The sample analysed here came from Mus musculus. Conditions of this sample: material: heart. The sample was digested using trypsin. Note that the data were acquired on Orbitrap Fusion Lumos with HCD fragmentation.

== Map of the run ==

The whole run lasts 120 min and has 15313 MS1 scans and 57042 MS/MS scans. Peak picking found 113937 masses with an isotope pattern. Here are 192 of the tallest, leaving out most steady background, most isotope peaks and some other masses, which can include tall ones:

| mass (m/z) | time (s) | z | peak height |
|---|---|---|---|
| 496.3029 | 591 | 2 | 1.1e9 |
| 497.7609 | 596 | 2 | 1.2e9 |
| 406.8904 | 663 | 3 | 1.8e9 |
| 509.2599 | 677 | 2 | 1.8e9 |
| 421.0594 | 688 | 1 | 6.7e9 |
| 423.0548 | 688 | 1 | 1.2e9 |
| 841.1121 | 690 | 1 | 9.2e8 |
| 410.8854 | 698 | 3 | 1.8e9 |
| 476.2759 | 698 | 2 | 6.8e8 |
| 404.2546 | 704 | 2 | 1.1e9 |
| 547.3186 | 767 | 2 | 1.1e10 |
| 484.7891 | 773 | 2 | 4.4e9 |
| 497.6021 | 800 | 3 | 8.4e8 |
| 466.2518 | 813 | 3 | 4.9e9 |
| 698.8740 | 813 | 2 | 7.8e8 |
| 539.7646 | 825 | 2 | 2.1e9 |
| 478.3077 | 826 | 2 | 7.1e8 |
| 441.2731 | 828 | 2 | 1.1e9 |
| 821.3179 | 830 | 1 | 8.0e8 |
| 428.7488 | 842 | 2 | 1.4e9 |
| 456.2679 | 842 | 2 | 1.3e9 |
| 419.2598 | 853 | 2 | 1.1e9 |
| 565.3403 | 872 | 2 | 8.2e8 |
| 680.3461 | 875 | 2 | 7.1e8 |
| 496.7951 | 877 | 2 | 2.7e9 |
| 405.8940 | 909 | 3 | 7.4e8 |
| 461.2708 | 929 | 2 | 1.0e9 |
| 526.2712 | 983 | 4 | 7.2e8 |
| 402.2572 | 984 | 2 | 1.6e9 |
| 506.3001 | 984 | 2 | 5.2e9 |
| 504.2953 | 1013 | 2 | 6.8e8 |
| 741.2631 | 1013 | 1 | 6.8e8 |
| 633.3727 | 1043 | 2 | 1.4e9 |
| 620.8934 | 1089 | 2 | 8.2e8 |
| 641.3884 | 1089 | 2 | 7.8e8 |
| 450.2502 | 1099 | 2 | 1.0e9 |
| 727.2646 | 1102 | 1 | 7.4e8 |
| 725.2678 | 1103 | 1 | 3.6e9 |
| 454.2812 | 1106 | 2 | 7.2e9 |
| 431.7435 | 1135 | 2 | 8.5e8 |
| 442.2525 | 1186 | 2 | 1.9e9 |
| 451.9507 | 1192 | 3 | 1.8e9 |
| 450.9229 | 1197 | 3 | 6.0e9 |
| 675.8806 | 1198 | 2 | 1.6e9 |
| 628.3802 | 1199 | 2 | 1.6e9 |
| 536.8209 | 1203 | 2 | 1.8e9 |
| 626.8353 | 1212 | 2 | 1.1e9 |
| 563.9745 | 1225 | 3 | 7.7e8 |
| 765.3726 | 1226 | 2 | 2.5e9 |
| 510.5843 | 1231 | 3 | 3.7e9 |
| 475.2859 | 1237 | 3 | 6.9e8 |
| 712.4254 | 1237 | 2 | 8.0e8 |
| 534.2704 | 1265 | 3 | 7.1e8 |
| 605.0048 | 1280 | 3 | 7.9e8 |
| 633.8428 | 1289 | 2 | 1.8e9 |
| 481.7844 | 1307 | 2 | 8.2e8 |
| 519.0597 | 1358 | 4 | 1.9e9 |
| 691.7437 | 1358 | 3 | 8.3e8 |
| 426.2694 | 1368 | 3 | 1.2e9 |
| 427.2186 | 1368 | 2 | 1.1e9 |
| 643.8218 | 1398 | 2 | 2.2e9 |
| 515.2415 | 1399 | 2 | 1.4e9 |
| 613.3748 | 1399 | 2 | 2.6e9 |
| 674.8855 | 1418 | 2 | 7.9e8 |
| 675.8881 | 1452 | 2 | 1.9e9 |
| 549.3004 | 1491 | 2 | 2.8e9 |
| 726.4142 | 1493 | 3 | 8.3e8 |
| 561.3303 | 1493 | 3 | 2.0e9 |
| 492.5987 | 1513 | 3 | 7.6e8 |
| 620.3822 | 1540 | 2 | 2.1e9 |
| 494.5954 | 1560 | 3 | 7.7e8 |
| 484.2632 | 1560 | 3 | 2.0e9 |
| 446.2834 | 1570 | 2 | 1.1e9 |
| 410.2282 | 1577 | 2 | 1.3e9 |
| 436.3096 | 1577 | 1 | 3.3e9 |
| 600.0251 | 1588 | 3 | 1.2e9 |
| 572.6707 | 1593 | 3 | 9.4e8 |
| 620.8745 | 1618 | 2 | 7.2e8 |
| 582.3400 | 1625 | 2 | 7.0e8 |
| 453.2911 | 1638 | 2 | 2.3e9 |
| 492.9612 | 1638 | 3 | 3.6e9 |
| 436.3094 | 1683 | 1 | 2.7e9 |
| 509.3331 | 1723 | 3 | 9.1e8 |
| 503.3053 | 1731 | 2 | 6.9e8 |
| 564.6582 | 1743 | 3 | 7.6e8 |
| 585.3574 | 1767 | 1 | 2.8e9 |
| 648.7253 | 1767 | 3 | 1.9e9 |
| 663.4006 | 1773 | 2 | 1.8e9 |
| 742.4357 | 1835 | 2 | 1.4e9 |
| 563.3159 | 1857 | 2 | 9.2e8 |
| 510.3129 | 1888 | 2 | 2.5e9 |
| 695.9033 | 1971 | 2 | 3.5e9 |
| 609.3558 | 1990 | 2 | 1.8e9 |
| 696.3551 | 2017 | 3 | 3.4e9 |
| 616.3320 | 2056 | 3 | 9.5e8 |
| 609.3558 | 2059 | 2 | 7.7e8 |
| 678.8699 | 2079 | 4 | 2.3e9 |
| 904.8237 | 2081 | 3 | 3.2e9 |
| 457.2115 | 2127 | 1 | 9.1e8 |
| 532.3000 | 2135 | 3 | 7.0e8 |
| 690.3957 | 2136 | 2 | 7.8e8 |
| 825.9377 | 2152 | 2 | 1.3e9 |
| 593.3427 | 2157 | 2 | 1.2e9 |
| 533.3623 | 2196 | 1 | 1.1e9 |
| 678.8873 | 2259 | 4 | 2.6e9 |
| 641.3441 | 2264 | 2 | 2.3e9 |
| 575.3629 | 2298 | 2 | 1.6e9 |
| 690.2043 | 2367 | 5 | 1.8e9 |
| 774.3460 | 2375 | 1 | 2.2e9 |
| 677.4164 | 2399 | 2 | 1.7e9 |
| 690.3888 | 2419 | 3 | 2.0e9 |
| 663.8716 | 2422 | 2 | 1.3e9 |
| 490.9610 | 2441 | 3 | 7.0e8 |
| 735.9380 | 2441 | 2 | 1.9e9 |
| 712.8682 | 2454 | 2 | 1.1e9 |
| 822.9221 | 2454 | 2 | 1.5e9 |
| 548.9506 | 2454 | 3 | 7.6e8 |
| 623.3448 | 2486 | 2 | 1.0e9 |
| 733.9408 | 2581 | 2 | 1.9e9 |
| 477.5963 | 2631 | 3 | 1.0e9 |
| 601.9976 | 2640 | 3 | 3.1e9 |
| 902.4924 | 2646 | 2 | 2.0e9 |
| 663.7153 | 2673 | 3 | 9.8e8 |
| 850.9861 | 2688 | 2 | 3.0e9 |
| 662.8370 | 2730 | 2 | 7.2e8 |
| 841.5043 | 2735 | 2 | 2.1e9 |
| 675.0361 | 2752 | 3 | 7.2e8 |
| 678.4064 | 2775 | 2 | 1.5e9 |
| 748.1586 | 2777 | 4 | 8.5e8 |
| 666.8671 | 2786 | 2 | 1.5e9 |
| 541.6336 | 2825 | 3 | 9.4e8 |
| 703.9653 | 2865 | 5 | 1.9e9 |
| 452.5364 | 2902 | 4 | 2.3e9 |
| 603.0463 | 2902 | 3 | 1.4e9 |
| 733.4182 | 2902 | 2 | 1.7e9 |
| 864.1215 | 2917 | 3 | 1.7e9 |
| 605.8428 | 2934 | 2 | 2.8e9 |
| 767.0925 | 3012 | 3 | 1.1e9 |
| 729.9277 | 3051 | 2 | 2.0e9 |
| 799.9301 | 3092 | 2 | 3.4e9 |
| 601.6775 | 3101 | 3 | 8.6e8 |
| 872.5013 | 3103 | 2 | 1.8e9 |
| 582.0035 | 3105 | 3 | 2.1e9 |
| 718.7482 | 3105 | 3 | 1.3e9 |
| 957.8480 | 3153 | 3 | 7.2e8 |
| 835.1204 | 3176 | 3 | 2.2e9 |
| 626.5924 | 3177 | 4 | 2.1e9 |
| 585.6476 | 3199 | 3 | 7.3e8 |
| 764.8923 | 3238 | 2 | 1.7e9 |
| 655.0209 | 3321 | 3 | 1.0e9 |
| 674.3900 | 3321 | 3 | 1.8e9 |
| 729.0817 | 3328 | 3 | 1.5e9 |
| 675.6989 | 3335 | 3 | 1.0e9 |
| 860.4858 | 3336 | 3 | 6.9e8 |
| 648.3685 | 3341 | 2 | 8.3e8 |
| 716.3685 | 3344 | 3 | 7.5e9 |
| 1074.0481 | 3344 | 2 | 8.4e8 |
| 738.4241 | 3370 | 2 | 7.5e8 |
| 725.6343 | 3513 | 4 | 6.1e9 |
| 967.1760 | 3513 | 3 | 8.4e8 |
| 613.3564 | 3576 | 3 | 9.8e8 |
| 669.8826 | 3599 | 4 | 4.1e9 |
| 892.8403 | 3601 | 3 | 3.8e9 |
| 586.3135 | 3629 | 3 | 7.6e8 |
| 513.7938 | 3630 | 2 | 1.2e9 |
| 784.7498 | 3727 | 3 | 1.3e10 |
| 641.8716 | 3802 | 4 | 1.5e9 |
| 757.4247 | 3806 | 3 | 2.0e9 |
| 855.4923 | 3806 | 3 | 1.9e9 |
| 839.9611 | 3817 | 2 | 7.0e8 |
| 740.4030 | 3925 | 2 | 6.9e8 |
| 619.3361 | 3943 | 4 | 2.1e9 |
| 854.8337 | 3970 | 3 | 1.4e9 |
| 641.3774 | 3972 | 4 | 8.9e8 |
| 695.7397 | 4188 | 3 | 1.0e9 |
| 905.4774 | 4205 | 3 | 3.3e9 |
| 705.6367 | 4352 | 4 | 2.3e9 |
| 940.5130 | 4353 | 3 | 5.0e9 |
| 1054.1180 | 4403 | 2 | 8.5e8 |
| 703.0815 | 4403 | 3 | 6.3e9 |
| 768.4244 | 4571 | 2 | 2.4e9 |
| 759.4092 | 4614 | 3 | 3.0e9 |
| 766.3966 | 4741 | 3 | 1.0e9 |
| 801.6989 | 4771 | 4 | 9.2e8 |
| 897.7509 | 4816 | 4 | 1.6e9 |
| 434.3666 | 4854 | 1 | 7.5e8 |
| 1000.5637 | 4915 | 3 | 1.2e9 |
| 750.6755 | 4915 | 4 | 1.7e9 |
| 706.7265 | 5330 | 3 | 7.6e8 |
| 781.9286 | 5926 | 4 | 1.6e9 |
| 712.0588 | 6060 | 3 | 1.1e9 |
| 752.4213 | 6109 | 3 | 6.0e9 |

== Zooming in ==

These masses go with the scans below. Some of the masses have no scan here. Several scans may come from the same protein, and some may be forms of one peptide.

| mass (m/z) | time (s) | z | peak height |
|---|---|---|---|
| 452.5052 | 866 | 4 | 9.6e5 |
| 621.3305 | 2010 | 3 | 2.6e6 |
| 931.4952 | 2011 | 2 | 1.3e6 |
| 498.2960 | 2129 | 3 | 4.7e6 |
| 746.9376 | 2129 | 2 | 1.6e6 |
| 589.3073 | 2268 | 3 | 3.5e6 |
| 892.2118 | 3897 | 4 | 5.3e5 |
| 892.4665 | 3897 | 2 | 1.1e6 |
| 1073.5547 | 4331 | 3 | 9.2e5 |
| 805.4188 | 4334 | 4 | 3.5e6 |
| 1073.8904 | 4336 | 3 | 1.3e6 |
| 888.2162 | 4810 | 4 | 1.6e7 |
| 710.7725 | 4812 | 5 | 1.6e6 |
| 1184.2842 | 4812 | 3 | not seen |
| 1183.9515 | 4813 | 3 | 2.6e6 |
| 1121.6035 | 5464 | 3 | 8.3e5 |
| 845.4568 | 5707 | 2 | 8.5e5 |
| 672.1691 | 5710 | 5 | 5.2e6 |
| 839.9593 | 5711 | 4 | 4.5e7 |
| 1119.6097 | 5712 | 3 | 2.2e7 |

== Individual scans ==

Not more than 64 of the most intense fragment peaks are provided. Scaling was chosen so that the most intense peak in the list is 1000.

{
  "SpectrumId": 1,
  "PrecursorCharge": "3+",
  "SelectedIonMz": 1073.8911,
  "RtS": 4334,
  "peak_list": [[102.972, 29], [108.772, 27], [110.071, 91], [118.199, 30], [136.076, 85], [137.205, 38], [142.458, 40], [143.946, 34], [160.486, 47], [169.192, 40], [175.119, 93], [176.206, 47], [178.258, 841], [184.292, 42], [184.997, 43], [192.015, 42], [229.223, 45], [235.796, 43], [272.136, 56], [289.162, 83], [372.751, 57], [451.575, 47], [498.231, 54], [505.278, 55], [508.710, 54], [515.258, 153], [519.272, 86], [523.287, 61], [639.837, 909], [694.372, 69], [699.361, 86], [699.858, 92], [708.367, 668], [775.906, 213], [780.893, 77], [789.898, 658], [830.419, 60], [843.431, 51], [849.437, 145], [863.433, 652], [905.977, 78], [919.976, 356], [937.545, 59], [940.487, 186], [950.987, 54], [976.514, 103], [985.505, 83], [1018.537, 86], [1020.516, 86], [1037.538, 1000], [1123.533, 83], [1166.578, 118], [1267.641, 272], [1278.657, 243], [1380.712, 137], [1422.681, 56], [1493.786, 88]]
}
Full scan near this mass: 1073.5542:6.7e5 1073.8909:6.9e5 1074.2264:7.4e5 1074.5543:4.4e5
Best match: [TMTpro]-YLRAEPEDHYFLLTEPPLNTPENR at M+1
Match confidence: 99%
Competing matches: nothing close
Source protein: Actin-related protein 3 (Actr3, Q99JY9)
Assignments: 175.119 y1; 289.162 y2; 515.258 y4; 843.431 y7; 940.487 y8; 1037.538 y9; 519.272 y9(2+); 1166.578 y10; 1267.641 y11; 1380.712 y12; 1493.786 y13; 937.545 b5; 1278.657 b8; 639.837 b8(2+); 708.367 b9(2+); 789.898 b10(2+); 863.433 b11(2+); 919.976 b12(2+); 976.514 b13(2+); 272.136 y2-NH3; 498.231 y4-NH3; 1020.516 y9-NH3; 699.361 b9-H2O(2+); 699.858 b9-NH3(2+); 780.893 b10-H2O(2+); 1018.537 b14-NH3(2+); 523.287 internal-PPLNT; 110.071 H immonium; 136.076 Y immonium

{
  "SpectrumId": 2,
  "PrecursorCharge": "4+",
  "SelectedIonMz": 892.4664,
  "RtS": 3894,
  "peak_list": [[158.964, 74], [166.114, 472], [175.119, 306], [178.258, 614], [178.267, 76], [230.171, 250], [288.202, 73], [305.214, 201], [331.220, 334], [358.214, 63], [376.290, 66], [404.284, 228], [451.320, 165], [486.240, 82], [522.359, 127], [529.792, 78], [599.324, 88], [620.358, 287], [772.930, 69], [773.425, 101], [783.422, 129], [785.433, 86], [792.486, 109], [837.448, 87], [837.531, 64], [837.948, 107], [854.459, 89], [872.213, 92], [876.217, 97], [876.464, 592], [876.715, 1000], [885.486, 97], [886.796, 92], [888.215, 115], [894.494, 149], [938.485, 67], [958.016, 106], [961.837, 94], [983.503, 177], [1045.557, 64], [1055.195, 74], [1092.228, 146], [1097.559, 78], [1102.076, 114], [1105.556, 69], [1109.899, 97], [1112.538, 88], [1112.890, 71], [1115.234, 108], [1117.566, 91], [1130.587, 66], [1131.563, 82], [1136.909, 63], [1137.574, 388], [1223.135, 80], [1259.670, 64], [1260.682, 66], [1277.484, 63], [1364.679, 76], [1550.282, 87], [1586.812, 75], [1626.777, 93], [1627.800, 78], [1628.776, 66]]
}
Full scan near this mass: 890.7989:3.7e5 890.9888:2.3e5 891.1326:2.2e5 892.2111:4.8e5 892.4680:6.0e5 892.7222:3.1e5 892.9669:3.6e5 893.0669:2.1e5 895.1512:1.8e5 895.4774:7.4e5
Best match: [TMTpro]-VTDYAEEK[TMTpro]EIQSSNLETAM[Oxidation]SVIGDRR at M+1
Match confidence: 99%
Competing matches: nothing close
Source protein: Huntingtin-interacting protein K (Hypk, Q9CR41)
Assignments: 175.119 y1; 331.220 y2; 166.114 y2(2+); 358.214 y6(2+); 404.284 b1; 620.358 b3; 783.422 b4; 854.459 b5; 983.503 b6; 1112.538 b7; 772.930 b8(2+); 837.448 b9(2+); 958.016 b11(2+); 1102.076 b14(2+); 1223.135 b16(2+); 486.240 y4-NH3; 599.324 y5-NH3; 785.433 y7-NH3; 885.486 b10-NH3(2+); 376.290 a1; 876.217 parent-CH4SO(4+); 305.214 cleaved tag; 773.425 b8(2+) M+1; 837.948 b9(2+) M+1; 876.464 parent-CH4SO(4+) M+1; 876.715 parent-CH4SO(4+) M+2

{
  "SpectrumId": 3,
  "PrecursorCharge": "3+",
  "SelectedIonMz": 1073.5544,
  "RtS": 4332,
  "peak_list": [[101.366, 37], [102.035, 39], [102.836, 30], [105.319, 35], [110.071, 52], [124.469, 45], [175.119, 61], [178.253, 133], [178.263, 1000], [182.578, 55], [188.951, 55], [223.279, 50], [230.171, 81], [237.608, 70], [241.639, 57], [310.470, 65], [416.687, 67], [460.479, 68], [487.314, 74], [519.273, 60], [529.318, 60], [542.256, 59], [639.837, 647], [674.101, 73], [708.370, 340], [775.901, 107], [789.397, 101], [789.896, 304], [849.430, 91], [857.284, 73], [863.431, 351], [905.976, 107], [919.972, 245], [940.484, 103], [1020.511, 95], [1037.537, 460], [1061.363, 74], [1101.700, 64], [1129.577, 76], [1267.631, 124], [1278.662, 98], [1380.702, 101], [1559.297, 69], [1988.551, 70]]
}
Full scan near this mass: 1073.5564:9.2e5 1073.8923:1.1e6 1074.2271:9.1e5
Best match: [TMTpro]-YLRAEPEDHYFLLTEPPLNTPENR
Match confidence: 90%
Competing matches: nothing close
Source protein: Actin-related protein 3 (Actr3, Q99JY9)
Assignments: 175.119 y1; 940.484 y8; 1037.537 y9; 519.273 y9(2+); 1267.631 y11; 1380.702 y12; 1278.662 b8; 639.837 b8(2+); 708.370 b9(2+); 789.896 b10(2+); 863.431 b11(2+); 919.972 b12(2+); 1020.511 y9-NH3; 110.071 H immonium

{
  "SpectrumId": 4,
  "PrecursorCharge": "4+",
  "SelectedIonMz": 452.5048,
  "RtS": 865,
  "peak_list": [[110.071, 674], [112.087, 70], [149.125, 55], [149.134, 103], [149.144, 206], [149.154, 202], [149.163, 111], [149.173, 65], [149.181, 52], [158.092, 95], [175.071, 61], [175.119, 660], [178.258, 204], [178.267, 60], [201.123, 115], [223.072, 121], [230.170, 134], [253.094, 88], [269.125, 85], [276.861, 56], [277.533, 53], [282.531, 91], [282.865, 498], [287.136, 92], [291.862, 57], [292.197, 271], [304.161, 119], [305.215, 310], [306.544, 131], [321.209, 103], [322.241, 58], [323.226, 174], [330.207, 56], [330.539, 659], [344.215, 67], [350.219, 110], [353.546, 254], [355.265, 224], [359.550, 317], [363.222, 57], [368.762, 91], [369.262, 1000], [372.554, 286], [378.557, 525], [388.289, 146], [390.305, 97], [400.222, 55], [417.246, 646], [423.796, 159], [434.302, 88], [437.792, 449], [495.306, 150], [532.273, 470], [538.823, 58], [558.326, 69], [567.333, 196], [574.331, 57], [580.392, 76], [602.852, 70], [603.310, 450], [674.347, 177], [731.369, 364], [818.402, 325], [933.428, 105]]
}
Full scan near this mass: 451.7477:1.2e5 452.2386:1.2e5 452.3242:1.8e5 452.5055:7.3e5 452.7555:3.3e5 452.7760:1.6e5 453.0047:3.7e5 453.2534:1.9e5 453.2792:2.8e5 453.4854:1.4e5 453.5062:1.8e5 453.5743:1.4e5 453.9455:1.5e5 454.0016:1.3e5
Best match: [TMTpro]-K[TMTpro]HDSGAADLER
Match confidence: 99%
Competing matches: nothing close
Source protein: Huntingtin-interacting protein K (Hypk, Q9CR41)
Assignments: 175.119 y1; 304.161 y2; 417.246 y3; 532.273 y4; 603.310 y5; 674.347 y6; 731.369 y7; 818.402 y8; 933.428 y9; 369.262 b1(2+); 437.792 b2(2+); 292.197 b2(3+); 495.306 b3(2+); 330.539 b3(3+); 538.823 b4(2+); 359.550 b4(3+); 567.333 b5(2+); 378.557 b5(3+); 602.852 b6(2+); 158.092 y1-NH3; 287.136 y2-NH3; 400.222 y3-NH3; 558.326 b5-H2O(2+); 253.094 internal-HD; 110.071 H immonium; 112.087 R-NH3 immonium; 305.215 cleaved tag

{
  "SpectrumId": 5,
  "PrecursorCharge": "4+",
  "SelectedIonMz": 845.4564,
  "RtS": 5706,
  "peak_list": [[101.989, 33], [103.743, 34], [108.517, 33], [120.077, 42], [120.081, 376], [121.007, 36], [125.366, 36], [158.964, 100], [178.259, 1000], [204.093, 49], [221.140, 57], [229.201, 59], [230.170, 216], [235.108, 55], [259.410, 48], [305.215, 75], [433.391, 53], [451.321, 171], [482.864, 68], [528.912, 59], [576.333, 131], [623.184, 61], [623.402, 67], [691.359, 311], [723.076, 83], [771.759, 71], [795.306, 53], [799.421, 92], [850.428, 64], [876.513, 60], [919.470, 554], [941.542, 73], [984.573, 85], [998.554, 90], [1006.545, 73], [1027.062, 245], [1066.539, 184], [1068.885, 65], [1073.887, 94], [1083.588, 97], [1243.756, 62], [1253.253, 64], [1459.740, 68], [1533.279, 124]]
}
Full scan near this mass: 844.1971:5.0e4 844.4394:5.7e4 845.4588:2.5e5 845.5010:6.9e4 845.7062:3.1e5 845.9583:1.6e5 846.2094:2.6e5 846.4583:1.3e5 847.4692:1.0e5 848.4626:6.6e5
Best match: [TMTpro]-GVDDLDFFIGDEAIEK[TMTpro]PTYATK[TMTpro] plus a sodium ion in place of a proton (+21.982 Da), site not determined
Match confidence: 90%
Competing matches: nothing close
Source protein: Actin-related protein 3 (Actr3, Q99JY9)
Assignments: 451.321 y1; 623.402 y3; 984.573 y6; 876.513 y10(2+); 998.554 y12(2+); 1027.062 y13(2+); 771.759 y15(3+); 1459.740 y20(2+); 576.333 b3; 691.359 b4; 919.470 b6; 1066.539 b7; 235.108 internal-YA; 120.081 F immonium; 305.215 cleaved tag

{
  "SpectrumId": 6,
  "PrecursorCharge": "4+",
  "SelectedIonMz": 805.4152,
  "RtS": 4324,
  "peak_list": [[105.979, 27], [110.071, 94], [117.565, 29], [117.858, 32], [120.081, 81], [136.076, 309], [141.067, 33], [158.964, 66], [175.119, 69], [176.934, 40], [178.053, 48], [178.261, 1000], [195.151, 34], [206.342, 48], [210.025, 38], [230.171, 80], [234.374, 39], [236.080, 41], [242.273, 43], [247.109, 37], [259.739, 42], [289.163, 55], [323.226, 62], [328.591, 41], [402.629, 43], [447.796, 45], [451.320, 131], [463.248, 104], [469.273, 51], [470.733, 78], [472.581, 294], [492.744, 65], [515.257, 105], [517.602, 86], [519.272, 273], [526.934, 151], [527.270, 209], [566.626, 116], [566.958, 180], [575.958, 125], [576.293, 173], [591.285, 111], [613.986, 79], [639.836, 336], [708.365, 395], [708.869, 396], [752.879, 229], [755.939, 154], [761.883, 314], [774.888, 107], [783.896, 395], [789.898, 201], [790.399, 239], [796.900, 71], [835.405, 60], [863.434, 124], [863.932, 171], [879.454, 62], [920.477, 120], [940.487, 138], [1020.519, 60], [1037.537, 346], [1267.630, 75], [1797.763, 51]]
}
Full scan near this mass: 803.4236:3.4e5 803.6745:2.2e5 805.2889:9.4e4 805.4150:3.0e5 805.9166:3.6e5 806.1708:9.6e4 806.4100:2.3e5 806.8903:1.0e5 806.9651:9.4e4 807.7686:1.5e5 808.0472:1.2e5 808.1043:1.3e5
Same neutral mass as scan 3, at another charge and at about the same time. Shared peaks include scan 3's b9(2+), b10(2+), b11(2+), y1, y8, y9, y9(2+) and y11.
Best match: [TMTpro]-YLRAEPEDHYFLLTEPPLNTPENR
Match confidence: 90%
Competing matches: nothing close
Source protein: Actin-related protein 3 (Actr3, Q99JY9)
Assignments: 175.119 y1; 289.163 y2; 515.257 y4; 940.487 y8; 1037.537 y9; 519.272 y9(2+); 1267.630 y11; 469.273 b5(2+); 639.836 b8(2+); 708.365 b9(2+); 472.581 b9(3+); 789.898 b10(2+); 526.934 b10(3+); 863.434 b11(2+); 575.958 b11(3+); 1020.519 y9-NH3; 110.071 H immonium; 120.081 F immonium; 136.076 Y immonium; 527.270 b10(3+) M+1; 576.293 b11(3+) M+1; 708.869 b9(2+) M+1; 790.399 b10(2+) M+1; 863.932 b11(2+) M+1

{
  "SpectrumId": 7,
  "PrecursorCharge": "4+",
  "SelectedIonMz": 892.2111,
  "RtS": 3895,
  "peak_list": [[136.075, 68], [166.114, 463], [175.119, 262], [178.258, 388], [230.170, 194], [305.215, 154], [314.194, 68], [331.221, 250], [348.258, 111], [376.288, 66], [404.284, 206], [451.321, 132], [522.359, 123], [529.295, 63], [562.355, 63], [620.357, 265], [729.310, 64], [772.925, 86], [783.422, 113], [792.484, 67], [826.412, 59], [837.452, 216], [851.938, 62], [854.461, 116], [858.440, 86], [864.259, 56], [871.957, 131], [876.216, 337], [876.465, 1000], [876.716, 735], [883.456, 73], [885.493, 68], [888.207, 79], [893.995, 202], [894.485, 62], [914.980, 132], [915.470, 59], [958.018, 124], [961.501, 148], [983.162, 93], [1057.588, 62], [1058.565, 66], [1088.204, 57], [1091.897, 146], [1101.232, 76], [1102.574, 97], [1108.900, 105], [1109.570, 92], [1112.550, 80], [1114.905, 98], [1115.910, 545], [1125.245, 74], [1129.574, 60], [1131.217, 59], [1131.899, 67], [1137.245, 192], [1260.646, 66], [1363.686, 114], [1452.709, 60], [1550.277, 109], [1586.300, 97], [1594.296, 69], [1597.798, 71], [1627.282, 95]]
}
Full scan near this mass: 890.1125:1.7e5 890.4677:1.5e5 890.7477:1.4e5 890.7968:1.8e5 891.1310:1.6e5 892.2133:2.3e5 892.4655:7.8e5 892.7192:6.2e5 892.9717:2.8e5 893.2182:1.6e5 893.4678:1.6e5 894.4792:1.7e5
Best match: [TMTpro]-VTDYAEEK[TMTpro]EIQSSNLETAM[Oxidation]SVIGDRR
Match confidence: 90%
Competing matches: nothing close
Source protein: Huntingtin-interacting protein K (Hypk, Q9CR41)
Assignments: 175.119 y1; 331.221 y2; 166.114 y2(2+); 1363.686 y12; 826.412 y15(2+); 404.284 b1; 620.357 b3; 783.422 b4; 854.461 b5; 1112.550 b7; 772.925 b8(2+); 837.452 b9(2+); 893.995 b10(2+); 958.018 b11(2+); 314.194 y2-NH3; 885.493 y8-CH4SO; 376.288 a1; 876.216 parent-CH4SO(4+); 136.075 Y immonium; 305.215 cleaved tag; 876.465 parent-CH4SO(4+) M+1; 876.716 parent-CH4SO(4+) M+2

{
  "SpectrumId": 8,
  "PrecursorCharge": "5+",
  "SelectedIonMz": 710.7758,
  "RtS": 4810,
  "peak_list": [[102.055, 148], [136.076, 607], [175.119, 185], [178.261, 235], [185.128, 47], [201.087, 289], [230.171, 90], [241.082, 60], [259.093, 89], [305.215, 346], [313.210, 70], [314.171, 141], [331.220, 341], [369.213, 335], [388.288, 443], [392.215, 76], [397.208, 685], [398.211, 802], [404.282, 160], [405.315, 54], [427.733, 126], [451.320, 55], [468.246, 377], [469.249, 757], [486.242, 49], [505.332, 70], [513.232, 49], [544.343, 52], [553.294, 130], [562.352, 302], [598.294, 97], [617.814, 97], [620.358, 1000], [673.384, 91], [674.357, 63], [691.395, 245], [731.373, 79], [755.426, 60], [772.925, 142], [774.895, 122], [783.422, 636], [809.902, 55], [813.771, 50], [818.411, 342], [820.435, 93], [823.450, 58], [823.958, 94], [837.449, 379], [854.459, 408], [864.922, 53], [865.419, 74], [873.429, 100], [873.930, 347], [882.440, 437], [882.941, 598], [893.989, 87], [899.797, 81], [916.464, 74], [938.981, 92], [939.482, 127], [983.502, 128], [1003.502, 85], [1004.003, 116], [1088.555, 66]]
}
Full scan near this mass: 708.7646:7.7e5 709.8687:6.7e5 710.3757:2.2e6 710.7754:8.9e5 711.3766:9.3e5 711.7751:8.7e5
Relative to scan 7, the neutral mass is about 15.97 Da lighter. Shared peaks include that scan's b3, b4, b5, b8(2+), b9(2+), b10(2+), y1 and y2. Shifted by that mass, divided by the ion's charge: that scan's y15(2+) to 818.411.
Best match: [TMTpro]-VTDYAEEK[TMTpro]EIQSSNLETAMSVIGDRR
Match confidence: 99%
Competing matches: nothing close
Source protein: Huntingtin-interacting protein K (Hypk, Q9CR41)
Assignments: 175.119 y1; 331.220 y2; 553.294 y10(2+); 617.814 y11(2+); 674.357 y12(2+); 731.373 y13(2+); 774.895 y14(2+); 818.411 y15(2+); 882.440 y16(2+); 938.981 y17(2+); 1003.502 y18(2+); 404.282 b1; 505.332 b2; 620.358 b3; 783.422 b4; 854.459 b5; 983.502 b6; 772.925 b8(2+); 837.449 b9(2+); 893.989 b10(2+); 313.210 y2-H2O; 486.242 y4-NH3; 916.464 y8-NH3; 1088.555 y10-NH3; 809.902 y15-NH3(2+); 873.429 y16-H2O(2+); 873.930 y16-NH3(2+); 755.426 a4; 201.087 internal-AE; 241.082 internal-EE-H2O; 259.093 internal-EE; 544.343 internal-EK[TMTpro]-H2O; 562.352 internal-EK[TMTpro]; 673.384 internal-EEK[TMTpro]-H2O; 691.395 internal-EEK[TMTpro]; 820.435 internal-EEK[TMTpro]E; 102.055 E immonium; 136.076 Y immonium; 305.215 cleaved tag; 882.941 y16(2+) M+1; 939.482 y17(2+) M+1; 1004.003 y18(2+) M+1

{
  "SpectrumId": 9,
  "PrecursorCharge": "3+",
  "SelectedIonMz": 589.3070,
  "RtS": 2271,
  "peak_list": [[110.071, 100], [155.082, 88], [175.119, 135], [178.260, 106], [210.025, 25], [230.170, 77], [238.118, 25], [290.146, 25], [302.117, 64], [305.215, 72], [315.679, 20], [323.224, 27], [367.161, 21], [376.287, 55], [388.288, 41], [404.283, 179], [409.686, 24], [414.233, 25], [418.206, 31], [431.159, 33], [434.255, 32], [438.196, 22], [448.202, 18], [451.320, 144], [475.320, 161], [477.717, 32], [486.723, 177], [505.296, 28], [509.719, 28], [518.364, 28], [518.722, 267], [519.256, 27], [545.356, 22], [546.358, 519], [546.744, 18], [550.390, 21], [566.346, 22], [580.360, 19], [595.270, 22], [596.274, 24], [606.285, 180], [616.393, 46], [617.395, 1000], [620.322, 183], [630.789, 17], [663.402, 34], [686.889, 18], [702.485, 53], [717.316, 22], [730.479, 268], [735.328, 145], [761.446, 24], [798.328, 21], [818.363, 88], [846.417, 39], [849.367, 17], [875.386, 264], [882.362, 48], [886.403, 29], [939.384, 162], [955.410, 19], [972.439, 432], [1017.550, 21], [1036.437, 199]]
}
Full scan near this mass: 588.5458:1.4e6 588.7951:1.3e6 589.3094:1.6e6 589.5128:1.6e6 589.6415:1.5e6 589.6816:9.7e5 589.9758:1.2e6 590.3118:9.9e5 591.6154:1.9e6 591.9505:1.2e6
Best match: [TMTpro]-VAAALPGM[Oxidation]ESTQDR
Match confidence: 99%
Competing matches: nothing close
Source protein: Ras-related protein Rab-6A (Rab6a, P35279)
Assignments: 175.119 y1; 290.146 y2; 418.206 y3; 519.256 y4; 606.285 y5; 735.328 y6; 882.362 y7; 939.384 y8; 1036.437 y9; 518.722 y9(2+); 404.283 b1; 475.320 b2; 546.358 b3; 617.395 b4; 730.479 b5; 717.316 y6-H2O; 818.363 y7-CH4SO; 875.386 y8-CH4SO; 972.439 y9-CH4SO; 486.723 y9-CH4SO(2+); 509.719 y9-H2O(2+); 376.287 a1; 518.364 a3; 702.485 a5; 155.082 internal-PG; 302.117 internal-PGM[Oxidation]; 431.159 internal-PGM[Oxidation]E; 305.215 cleaved tag

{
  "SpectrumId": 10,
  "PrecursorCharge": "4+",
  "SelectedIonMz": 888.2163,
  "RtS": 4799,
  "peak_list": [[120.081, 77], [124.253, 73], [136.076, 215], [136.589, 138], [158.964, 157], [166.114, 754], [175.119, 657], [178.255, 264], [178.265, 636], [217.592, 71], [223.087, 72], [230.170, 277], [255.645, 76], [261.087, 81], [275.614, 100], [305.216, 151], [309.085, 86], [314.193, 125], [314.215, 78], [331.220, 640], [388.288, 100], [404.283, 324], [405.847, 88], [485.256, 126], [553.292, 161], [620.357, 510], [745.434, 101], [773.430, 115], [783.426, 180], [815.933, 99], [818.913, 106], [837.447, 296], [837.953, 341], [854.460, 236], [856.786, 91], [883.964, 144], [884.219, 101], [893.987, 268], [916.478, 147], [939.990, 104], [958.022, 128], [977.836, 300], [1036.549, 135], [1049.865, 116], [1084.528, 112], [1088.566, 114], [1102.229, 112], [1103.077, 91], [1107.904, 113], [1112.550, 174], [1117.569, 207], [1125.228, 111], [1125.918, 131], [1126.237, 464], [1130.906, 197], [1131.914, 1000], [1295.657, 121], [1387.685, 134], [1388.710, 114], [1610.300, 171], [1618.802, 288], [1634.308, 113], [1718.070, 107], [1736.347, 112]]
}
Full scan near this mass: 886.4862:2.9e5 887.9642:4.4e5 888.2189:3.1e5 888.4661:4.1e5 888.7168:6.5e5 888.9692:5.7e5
Same neutral mass as scan 8, in a different charge state and at about the same time. Shared peaks include that scan's b3, b4, b5, b9(2+), b10(2+), y1, y2 and y10(2+).
Best match: [TMTpro]-VTDYAEEK[TMTpro]EIQSSNLETAMSVIGDRR
Match confidence: 90%
Competing matches: nothing close
Source protein: Huntingtin-interacting protein K (Hypk, Q9CR41)
Assignments: 175.119 y1; 331.220 y2; 166.114 y2(2+); 553.292 y10(2+); 404.283 b1; 620.357 b3; 783.426 b4; 854.460 b5; 1112.550 b7; 837.447 b9(2+); 893.987 b10(2+); 958.022 b11(2+); 1610.300 b24(2+); 1125.918 b25(3+); 314.193 y2-NH3; 485.256 y4-H2O; 916.478 y8-NH3; 1088.566 y10-NH3; 1618.802 y15-NH3; 1036.549 b13-NH3(2+); 883.964 parent-NH3(4+); 136.076 Y immonium; 305.216 cleaved tag; 837.953 b9(2+) M+1; 884.219 parent-NH3(4+) M+1

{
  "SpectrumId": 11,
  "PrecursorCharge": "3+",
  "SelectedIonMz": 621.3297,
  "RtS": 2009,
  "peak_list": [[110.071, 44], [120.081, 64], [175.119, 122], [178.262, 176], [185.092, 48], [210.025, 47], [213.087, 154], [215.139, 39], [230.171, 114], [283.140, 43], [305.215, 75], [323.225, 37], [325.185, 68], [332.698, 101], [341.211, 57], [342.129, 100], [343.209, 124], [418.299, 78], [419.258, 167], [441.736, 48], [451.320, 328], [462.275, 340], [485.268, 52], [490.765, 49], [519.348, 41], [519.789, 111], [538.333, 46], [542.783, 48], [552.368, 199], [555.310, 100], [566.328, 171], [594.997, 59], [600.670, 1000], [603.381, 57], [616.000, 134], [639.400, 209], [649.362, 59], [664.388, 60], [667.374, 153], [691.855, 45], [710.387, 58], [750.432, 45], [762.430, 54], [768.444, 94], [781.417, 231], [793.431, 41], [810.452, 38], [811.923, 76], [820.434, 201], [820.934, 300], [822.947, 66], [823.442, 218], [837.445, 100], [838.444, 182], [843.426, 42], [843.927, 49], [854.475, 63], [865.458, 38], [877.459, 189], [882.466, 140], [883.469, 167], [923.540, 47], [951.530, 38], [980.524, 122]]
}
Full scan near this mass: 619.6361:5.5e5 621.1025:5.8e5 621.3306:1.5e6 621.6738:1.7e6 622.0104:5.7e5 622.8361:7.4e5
Best match: [TMTpro]-NFTNTPDESTK[TMTpro]
Match confidence: 99%
Competing matches: nothing close
Source protein: Protein IMPACT (Impact, O55091)
Assignments: 451.320 y1; 552.368 y2; 639.400 y3; 768.444 y4; 883.469 y5; 980.524 y6; 490.765 y6(2+); 419.258 b1; 566.328 b2; 667.374 b3; 781.417 b4; 882.466 b5; 750.432 y4-H2O; 865.458 y5-H2O; 649.362 b3-H2O; 538.333 a2; 854.475 a5; 342.129 internal-PDE; 120.081 F immonium; 305.215 cleaved tag

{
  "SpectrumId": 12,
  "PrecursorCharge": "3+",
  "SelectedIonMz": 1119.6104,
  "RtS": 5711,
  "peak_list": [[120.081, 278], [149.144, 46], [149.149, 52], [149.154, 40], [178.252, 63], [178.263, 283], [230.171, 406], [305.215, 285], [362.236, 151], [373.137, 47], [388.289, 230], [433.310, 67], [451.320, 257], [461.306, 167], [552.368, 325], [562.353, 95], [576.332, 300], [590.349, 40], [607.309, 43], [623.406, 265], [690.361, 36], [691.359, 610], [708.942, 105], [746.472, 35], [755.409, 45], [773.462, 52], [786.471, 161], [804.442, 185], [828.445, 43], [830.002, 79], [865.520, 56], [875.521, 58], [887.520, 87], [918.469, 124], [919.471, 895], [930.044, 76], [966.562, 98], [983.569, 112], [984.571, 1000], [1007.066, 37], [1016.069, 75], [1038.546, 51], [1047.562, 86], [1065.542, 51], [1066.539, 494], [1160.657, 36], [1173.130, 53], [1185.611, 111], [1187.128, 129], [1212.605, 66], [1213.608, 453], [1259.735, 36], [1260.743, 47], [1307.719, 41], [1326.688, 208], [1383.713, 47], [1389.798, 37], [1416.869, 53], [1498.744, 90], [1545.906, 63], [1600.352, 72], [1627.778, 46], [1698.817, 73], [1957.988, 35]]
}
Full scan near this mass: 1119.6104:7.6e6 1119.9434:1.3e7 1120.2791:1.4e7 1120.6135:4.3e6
Relative to scan 5, this peptide measures about 21.99 Da lighter. The peaks in common include that scan's b3, b4, b6, b7, y1, y3 and y6. Moved by the same mass, divided by the ion's charge: that scan's y10(2+) to 865.520, y13(2+) to 1016.069.
Best match: [TMTpro]-GVDDLDFFIGDEAIEK[TMTpro]PTYATK[TMTpro]
Match confidence: 99%
Competing matches: nothing close
Source protein: Actin-related protein 3 (Actr3, Q99JY9)
Assignments: 451.320 y1; 552.368 y2; 623.406 y3; 786.471 y4; 887.520 y5; 984.571 y6; 1416.869 y7; 708.942 y7(2+); 1545.906 y8; 773.462 y8(2+); 830.002 y9(2+); 865.520 y10(2+); 930.044 y11(2+); 1016.069 y13(2+); 362.236 b1; 461.306 b2; 576.332 b3; 691.359 b4; 804.442 b5; 919.471 b6; 1066.539 b7; 1213.608 b8; 1326.688 b9; 1383.713 b10; 1498.744 b11; 1627.778 b12; 1698.817 b13; 1187.128 b16(2+); 966.562 y6-H2O; 1007.066 y13-H2O(2+); 433.310 a2; 1038.546 a7; 1185.611 a8; 373.137 internal-GDEA; 562.353 internal-EK[TMTpro]; 746.472 internal-AIEK[TMTpro]; 120.081 F immonium; 305.215 cleaved tag

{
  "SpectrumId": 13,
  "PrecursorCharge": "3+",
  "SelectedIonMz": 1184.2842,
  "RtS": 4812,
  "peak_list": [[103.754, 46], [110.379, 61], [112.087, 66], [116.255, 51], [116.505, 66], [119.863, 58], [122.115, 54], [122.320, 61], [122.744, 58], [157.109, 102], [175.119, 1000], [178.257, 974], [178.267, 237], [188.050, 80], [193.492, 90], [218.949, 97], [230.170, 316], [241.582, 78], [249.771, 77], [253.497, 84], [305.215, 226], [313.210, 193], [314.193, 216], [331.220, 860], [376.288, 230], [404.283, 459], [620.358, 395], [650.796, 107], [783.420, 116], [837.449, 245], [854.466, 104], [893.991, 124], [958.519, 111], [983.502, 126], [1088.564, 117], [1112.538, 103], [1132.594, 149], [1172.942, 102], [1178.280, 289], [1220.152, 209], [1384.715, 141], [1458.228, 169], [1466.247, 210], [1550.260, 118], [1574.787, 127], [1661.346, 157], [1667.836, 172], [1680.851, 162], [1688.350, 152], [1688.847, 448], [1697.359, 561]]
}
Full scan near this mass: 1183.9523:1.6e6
Relative to scan 8, the neutral mass is about 0.99 Da heavier. Recurring here: that scan's b3, b4, b5, b6, b9(2+), b10(2+), y1 and y2.
Best match: [TMTpro]-VTDYAEEK[TMTpro]EIQ[Deamidated]SSNLETAMSVIGDRR
Match confidence: 50%
Competing matches: [TMTpro]-VTDYAEEK[TMTpro]EIQSSN[Deamidated]LETAMSVIGDRR (confidence 30%); [TMTpro]-VTDYAEEK[TMTpro]EIQSSNLETAMSVIGDRR at M+1 (confidence 5%)
Source protein: Huntingtin-interacting protein K (Hypk, Q9CR41)
Assignments, assuming the first: 175.119 y1; 331.220 y2; 1220.152 y19(2+); 1384.715 y22(2+); 1466.247 y23(2+); 404.283 b1; 620.358 b3; 783.420 b4; 854.466 b5; 983.502 b6; 1112.538 b7; 837.449 b9(2+); 893.991 b10(2+); 958.519 b11(2+); 1688.847 b25(2+); 157.109 y1-H2O; 313.210 y2-H2O; 314.193 y2-NH3; 1088.564 y10-NH3; 376.288 a1; 1178.280 parent-H2O(3+); 112.087 R-NH3 immonium; 305.215 cleaved tag

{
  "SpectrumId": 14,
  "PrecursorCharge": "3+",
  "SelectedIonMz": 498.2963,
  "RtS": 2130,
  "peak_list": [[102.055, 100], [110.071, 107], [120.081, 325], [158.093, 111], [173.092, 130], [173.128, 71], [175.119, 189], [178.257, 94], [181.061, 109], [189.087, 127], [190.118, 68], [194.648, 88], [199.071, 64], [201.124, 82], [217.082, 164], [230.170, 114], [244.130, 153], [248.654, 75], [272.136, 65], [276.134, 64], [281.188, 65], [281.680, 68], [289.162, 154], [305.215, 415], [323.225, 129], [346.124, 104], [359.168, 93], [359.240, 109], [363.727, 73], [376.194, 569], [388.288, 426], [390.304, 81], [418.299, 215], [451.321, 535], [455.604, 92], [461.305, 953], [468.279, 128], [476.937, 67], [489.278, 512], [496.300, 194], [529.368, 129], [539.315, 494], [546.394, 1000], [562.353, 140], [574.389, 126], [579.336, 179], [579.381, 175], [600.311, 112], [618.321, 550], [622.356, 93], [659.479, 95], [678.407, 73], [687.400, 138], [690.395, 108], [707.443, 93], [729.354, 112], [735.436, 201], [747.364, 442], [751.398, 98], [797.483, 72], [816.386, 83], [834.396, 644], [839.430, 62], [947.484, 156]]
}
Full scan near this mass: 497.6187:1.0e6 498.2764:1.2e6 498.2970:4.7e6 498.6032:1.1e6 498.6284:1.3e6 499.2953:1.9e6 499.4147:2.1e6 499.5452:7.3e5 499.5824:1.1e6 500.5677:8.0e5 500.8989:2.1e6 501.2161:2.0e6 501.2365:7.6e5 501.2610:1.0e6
Best match: LK[TMTpro]LSEELSGGR
Match confidence: 99%
Competing matches: nothing close
Source protein: Actin-related protein 3 (Actr3, Q99JY9)
Assignments: 175.119 y1; 289.162 y3; 376.194 y4; 489.278 y5; 618.321 y6; 747.364 y7; 834.396 y8; 947.484 y9; 690.395 y10(2+); 546.394 b2; 659.479 b3; 158.093 y1-NH3; 272.136 y3-NH3; 359.168 y4-NH3; 600.311 y6-H2O; 729.354 y7-H2O; 816.386 y8-H2O; 529.368 b2-NH3; 173.128 internal-LS-CO; 189.087 internal-SE-CO; 199.071 internal-SE-H2O; 201.124 internal-LS; 217.082 internal-SE; 346.124 internal-SEE; 102.055 E immonium; 305.215 cleaved tag

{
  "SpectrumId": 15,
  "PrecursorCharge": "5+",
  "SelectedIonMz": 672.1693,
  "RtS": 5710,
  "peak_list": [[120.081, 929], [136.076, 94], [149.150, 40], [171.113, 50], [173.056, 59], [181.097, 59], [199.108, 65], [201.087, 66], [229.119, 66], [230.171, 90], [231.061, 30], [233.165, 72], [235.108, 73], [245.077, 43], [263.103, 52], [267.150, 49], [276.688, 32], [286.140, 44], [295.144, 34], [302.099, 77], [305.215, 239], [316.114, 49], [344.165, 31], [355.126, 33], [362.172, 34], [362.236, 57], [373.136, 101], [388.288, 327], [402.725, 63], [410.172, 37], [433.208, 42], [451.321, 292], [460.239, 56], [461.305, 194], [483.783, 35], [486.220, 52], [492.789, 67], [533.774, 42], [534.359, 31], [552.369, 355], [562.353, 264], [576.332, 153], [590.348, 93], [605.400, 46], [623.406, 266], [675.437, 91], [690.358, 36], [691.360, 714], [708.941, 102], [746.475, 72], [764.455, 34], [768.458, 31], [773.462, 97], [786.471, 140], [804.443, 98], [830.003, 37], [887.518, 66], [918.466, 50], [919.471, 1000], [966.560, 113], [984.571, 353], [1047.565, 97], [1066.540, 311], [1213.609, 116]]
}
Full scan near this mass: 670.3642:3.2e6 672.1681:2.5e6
The same neutral mass as scan 12, at another charge and at about the same time. Shared peaks include that scan's y2, y3, y4, y5, y6, y7(2+), y8(2+) and y9(2+).
Best match: [TMTpro]-GVDDLDFFIGDEAIEK[TMTpro]PTYATK[TMTpro]
Match confidence: 99%
Competing matches: nothing close
Source protein: Actin-related protein 3 (Actr3, Q99JY9)
Assignments: 451.321 y1; 552.369 y2; 276.688 y2(2+); 623.406 y3; 786.471 y4; 887.518 y5; 984.571 y6; 492.789 y6(2+); 708.941 y7(2+); 773.462 y8(2+); 830.003 y9(2+); 362.236 b1; 461.305 b2; 576.332 b3; 691.360 b4; 804.443 b5; 919.471 b6; 1066.540 b7; 1213.609 b8; 534.359 y2-H2O; 605.400 y3-H2O; 768.458 y4-H2O; 966.560 y6-H2O; 483.783 y6-H2O(2+); 764.455 y8-H2O(2+); 171.113 internal-IG; 173.056 internal-GD; 181.097 internal-PT-H2O; 199.108 internal-PT; 201.087 internal-EA; 229.119 internal-DL; 231.061 internal-DD; 235.108 internal-YA; 245.077 internal-DE; 263.103 internal-DF; 267.150 internal-FF-CO; 286.140 internal-IGD; 295.144 internal-FF; 302.099 internal-GDE; 316.114 internal-DEA; 362.172 internal-PTY; 373.136 internal-GDEA; 410.172 internal-DFF; 433.208 internal-FIGD; 562.353 internal-EK[TMTpro]; 675.437 internal-IEK[TMTpro]; 746.475 internal-AIEK[TMTpro]; 120.081 F immonium; 136.076 Y immonium; 305.215 cleaved tag

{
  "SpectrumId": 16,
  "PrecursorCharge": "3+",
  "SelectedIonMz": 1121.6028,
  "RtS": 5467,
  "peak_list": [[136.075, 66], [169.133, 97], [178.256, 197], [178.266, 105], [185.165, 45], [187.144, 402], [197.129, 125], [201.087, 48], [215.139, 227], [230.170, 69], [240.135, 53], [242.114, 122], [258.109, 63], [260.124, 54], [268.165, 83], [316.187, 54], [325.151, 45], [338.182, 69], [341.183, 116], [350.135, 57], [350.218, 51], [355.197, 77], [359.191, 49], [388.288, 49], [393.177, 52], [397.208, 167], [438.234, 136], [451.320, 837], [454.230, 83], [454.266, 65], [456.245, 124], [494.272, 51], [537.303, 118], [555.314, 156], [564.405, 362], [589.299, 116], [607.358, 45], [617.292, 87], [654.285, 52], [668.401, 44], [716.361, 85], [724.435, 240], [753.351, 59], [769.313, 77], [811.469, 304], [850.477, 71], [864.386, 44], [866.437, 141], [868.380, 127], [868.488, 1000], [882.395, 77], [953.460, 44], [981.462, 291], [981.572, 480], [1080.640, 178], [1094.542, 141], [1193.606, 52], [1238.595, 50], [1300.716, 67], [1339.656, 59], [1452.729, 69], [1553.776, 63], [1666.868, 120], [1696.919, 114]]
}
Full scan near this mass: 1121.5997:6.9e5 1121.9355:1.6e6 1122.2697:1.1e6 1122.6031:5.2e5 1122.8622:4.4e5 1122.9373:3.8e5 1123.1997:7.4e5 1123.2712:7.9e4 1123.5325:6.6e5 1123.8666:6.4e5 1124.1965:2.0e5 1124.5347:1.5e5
Best match: TLTGTVIDSGDGVTHVIPVAEGYVIGSC[Carbamidomethyl]IK[TMTpro]
Match confidence: 90%
Competing matches: nothing close
Source protein: Actin-related protein 3 (Actr3, Q99JY9)
Assignments: 451.320 y1; 564.405 y2; 724.435 y3; 811.469 y4; 868.488 y5; 981.572 y6; 1080.640 y7; 1300.716 y9; 1696.919 y13; 215.139 b2; 316.187 b3; 1553.776 b16; 1666.868 b17; 850.477 y5-H2O; 197.129 b2-H2O; 355.197 b4-H2O; 456.245 b5-H2O; 555.314 b6-H2O; 668.401 b7-H2O; 187.144 a2; 201.087 internal-AE; 242.114 internal-TGT-H2O; 258.109 internal-AEG; 260.124 internal-TGT; 268.165 internal-PVA; 338.182 internal-VTH; 350.135 internal-EGY; 350.218 internal-HVI; 359.191 internal-TGTV; 397.208 internal-PVAE; 454.230 internal-PVAEG; 617.292 internal-PVAEGY; 136.075 Y immonium

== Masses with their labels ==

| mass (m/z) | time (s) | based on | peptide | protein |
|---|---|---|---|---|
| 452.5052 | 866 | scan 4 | [TMTpro]-K[TMTpro]HDSGAADLER | Hypk |
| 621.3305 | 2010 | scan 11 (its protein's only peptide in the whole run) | [TMTpro]-NFTNTPDESTK[TMTpro] | Impact (rests on one peptide) |
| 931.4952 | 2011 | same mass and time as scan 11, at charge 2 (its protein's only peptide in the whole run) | [TMTpro]-NFTNTPDESTK[TMTpro] | Impact (rests on one peptide) |
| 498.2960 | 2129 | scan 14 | LK[TMTpro]LSEELSGGR | Actr3 |
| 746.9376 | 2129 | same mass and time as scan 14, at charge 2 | LK[TMTpro]LSEELSGGR | Actr3 |
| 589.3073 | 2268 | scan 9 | [TMTpro]-VAAALPGM[Oxidation]ESTQDR | Rab6a |
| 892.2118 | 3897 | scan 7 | [TMTpro]-VTDYAEEK[TMTpro]EIQSSNLETAM[Oxidation]SVIGDRR | Hypk |
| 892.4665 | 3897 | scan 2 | [TMTpro]-VTDYAEEK[TMTpro]EIQSSNLETAM[Oxidation]SVIGDRR at M+1 | Hypk |
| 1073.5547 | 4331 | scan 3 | [TMTpro]-YLRAEPEDHYFLLTEPPLNTPENR | Actr3 |
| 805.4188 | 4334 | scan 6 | [TMTpro]-YLRAEPEDHYFLLTEPPLNTPENR | Actr3 |
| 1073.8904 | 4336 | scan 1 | [TMTpro]-YLRAEPEDHYFLLTEPPLNTPENR at M+1 | Actr3 |
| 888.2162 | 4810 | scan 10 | [TMTpro]-VTDYAEEK[TMTpro]EIQSSNLETAMSVIGDRR | Hypk |
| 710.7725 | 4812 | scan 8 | [TMTpro]-VTDYAEEK[TMTpro]EIQSSNLETAMSVIGDRR | Hypk |
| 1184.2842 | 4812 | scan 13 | [TMTpro]-VTDYAEEK[TMTpro]EIQ[Deamidated]SSNLETAMSVIGDRR (modification uncertain) | Hypk |
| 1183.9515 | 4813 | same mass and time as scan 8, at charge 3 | [TMTpro]-VTDYAEEK[TMTpro]EIQSSNLETAMSVIGDRR | Hypk |
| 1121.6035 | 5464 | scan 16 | TLTGTVIDSGDGVTHVIPVAEGYVIGSC[Carbamidomethyl]IK[TMTpro] | Actr3 |
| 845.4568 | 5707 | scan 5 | [TMTpro]-GVDDLDFFIGDEAIEK[TMTpro]PTYATK[TMTpro] + a sodium ion in place of a proton (+21.982 Da) (site open) | Actr3 |
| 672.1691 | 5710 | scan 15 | [TMTpro]-GVDDLDFFIGDEAIEK[TMTpro]PTYATK[TMTpro] | Actr3 |
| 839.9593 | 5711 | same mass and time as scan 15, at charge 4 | [TMTpro]-GVDDLDFFIGDEAIEK[TMTpro]PTYATK[TMTpro] | Actr3 |
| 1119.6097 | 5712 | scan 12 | [TMTpro]-GVDDLDFFIGDEAIEK[TMTpro]PTYATK[TMTpro] | Actr3 |

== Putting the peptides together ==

- Scans 1, 3, 5, 6, 12, 14, 15 and 16: 4 peptides of Actin-related protein 3 (Actr3, Q99JY9). These scans cover residues 54-75, 100-123, 162-191 and 347-357 of its 418 residues.
- Scans 2, 4, 7, 8, 10 and 13: 2 peptides of Huntingtin-interacting protein K (Hypk, Q9CR41). These scans cover residues 27-63 of its 121 residues.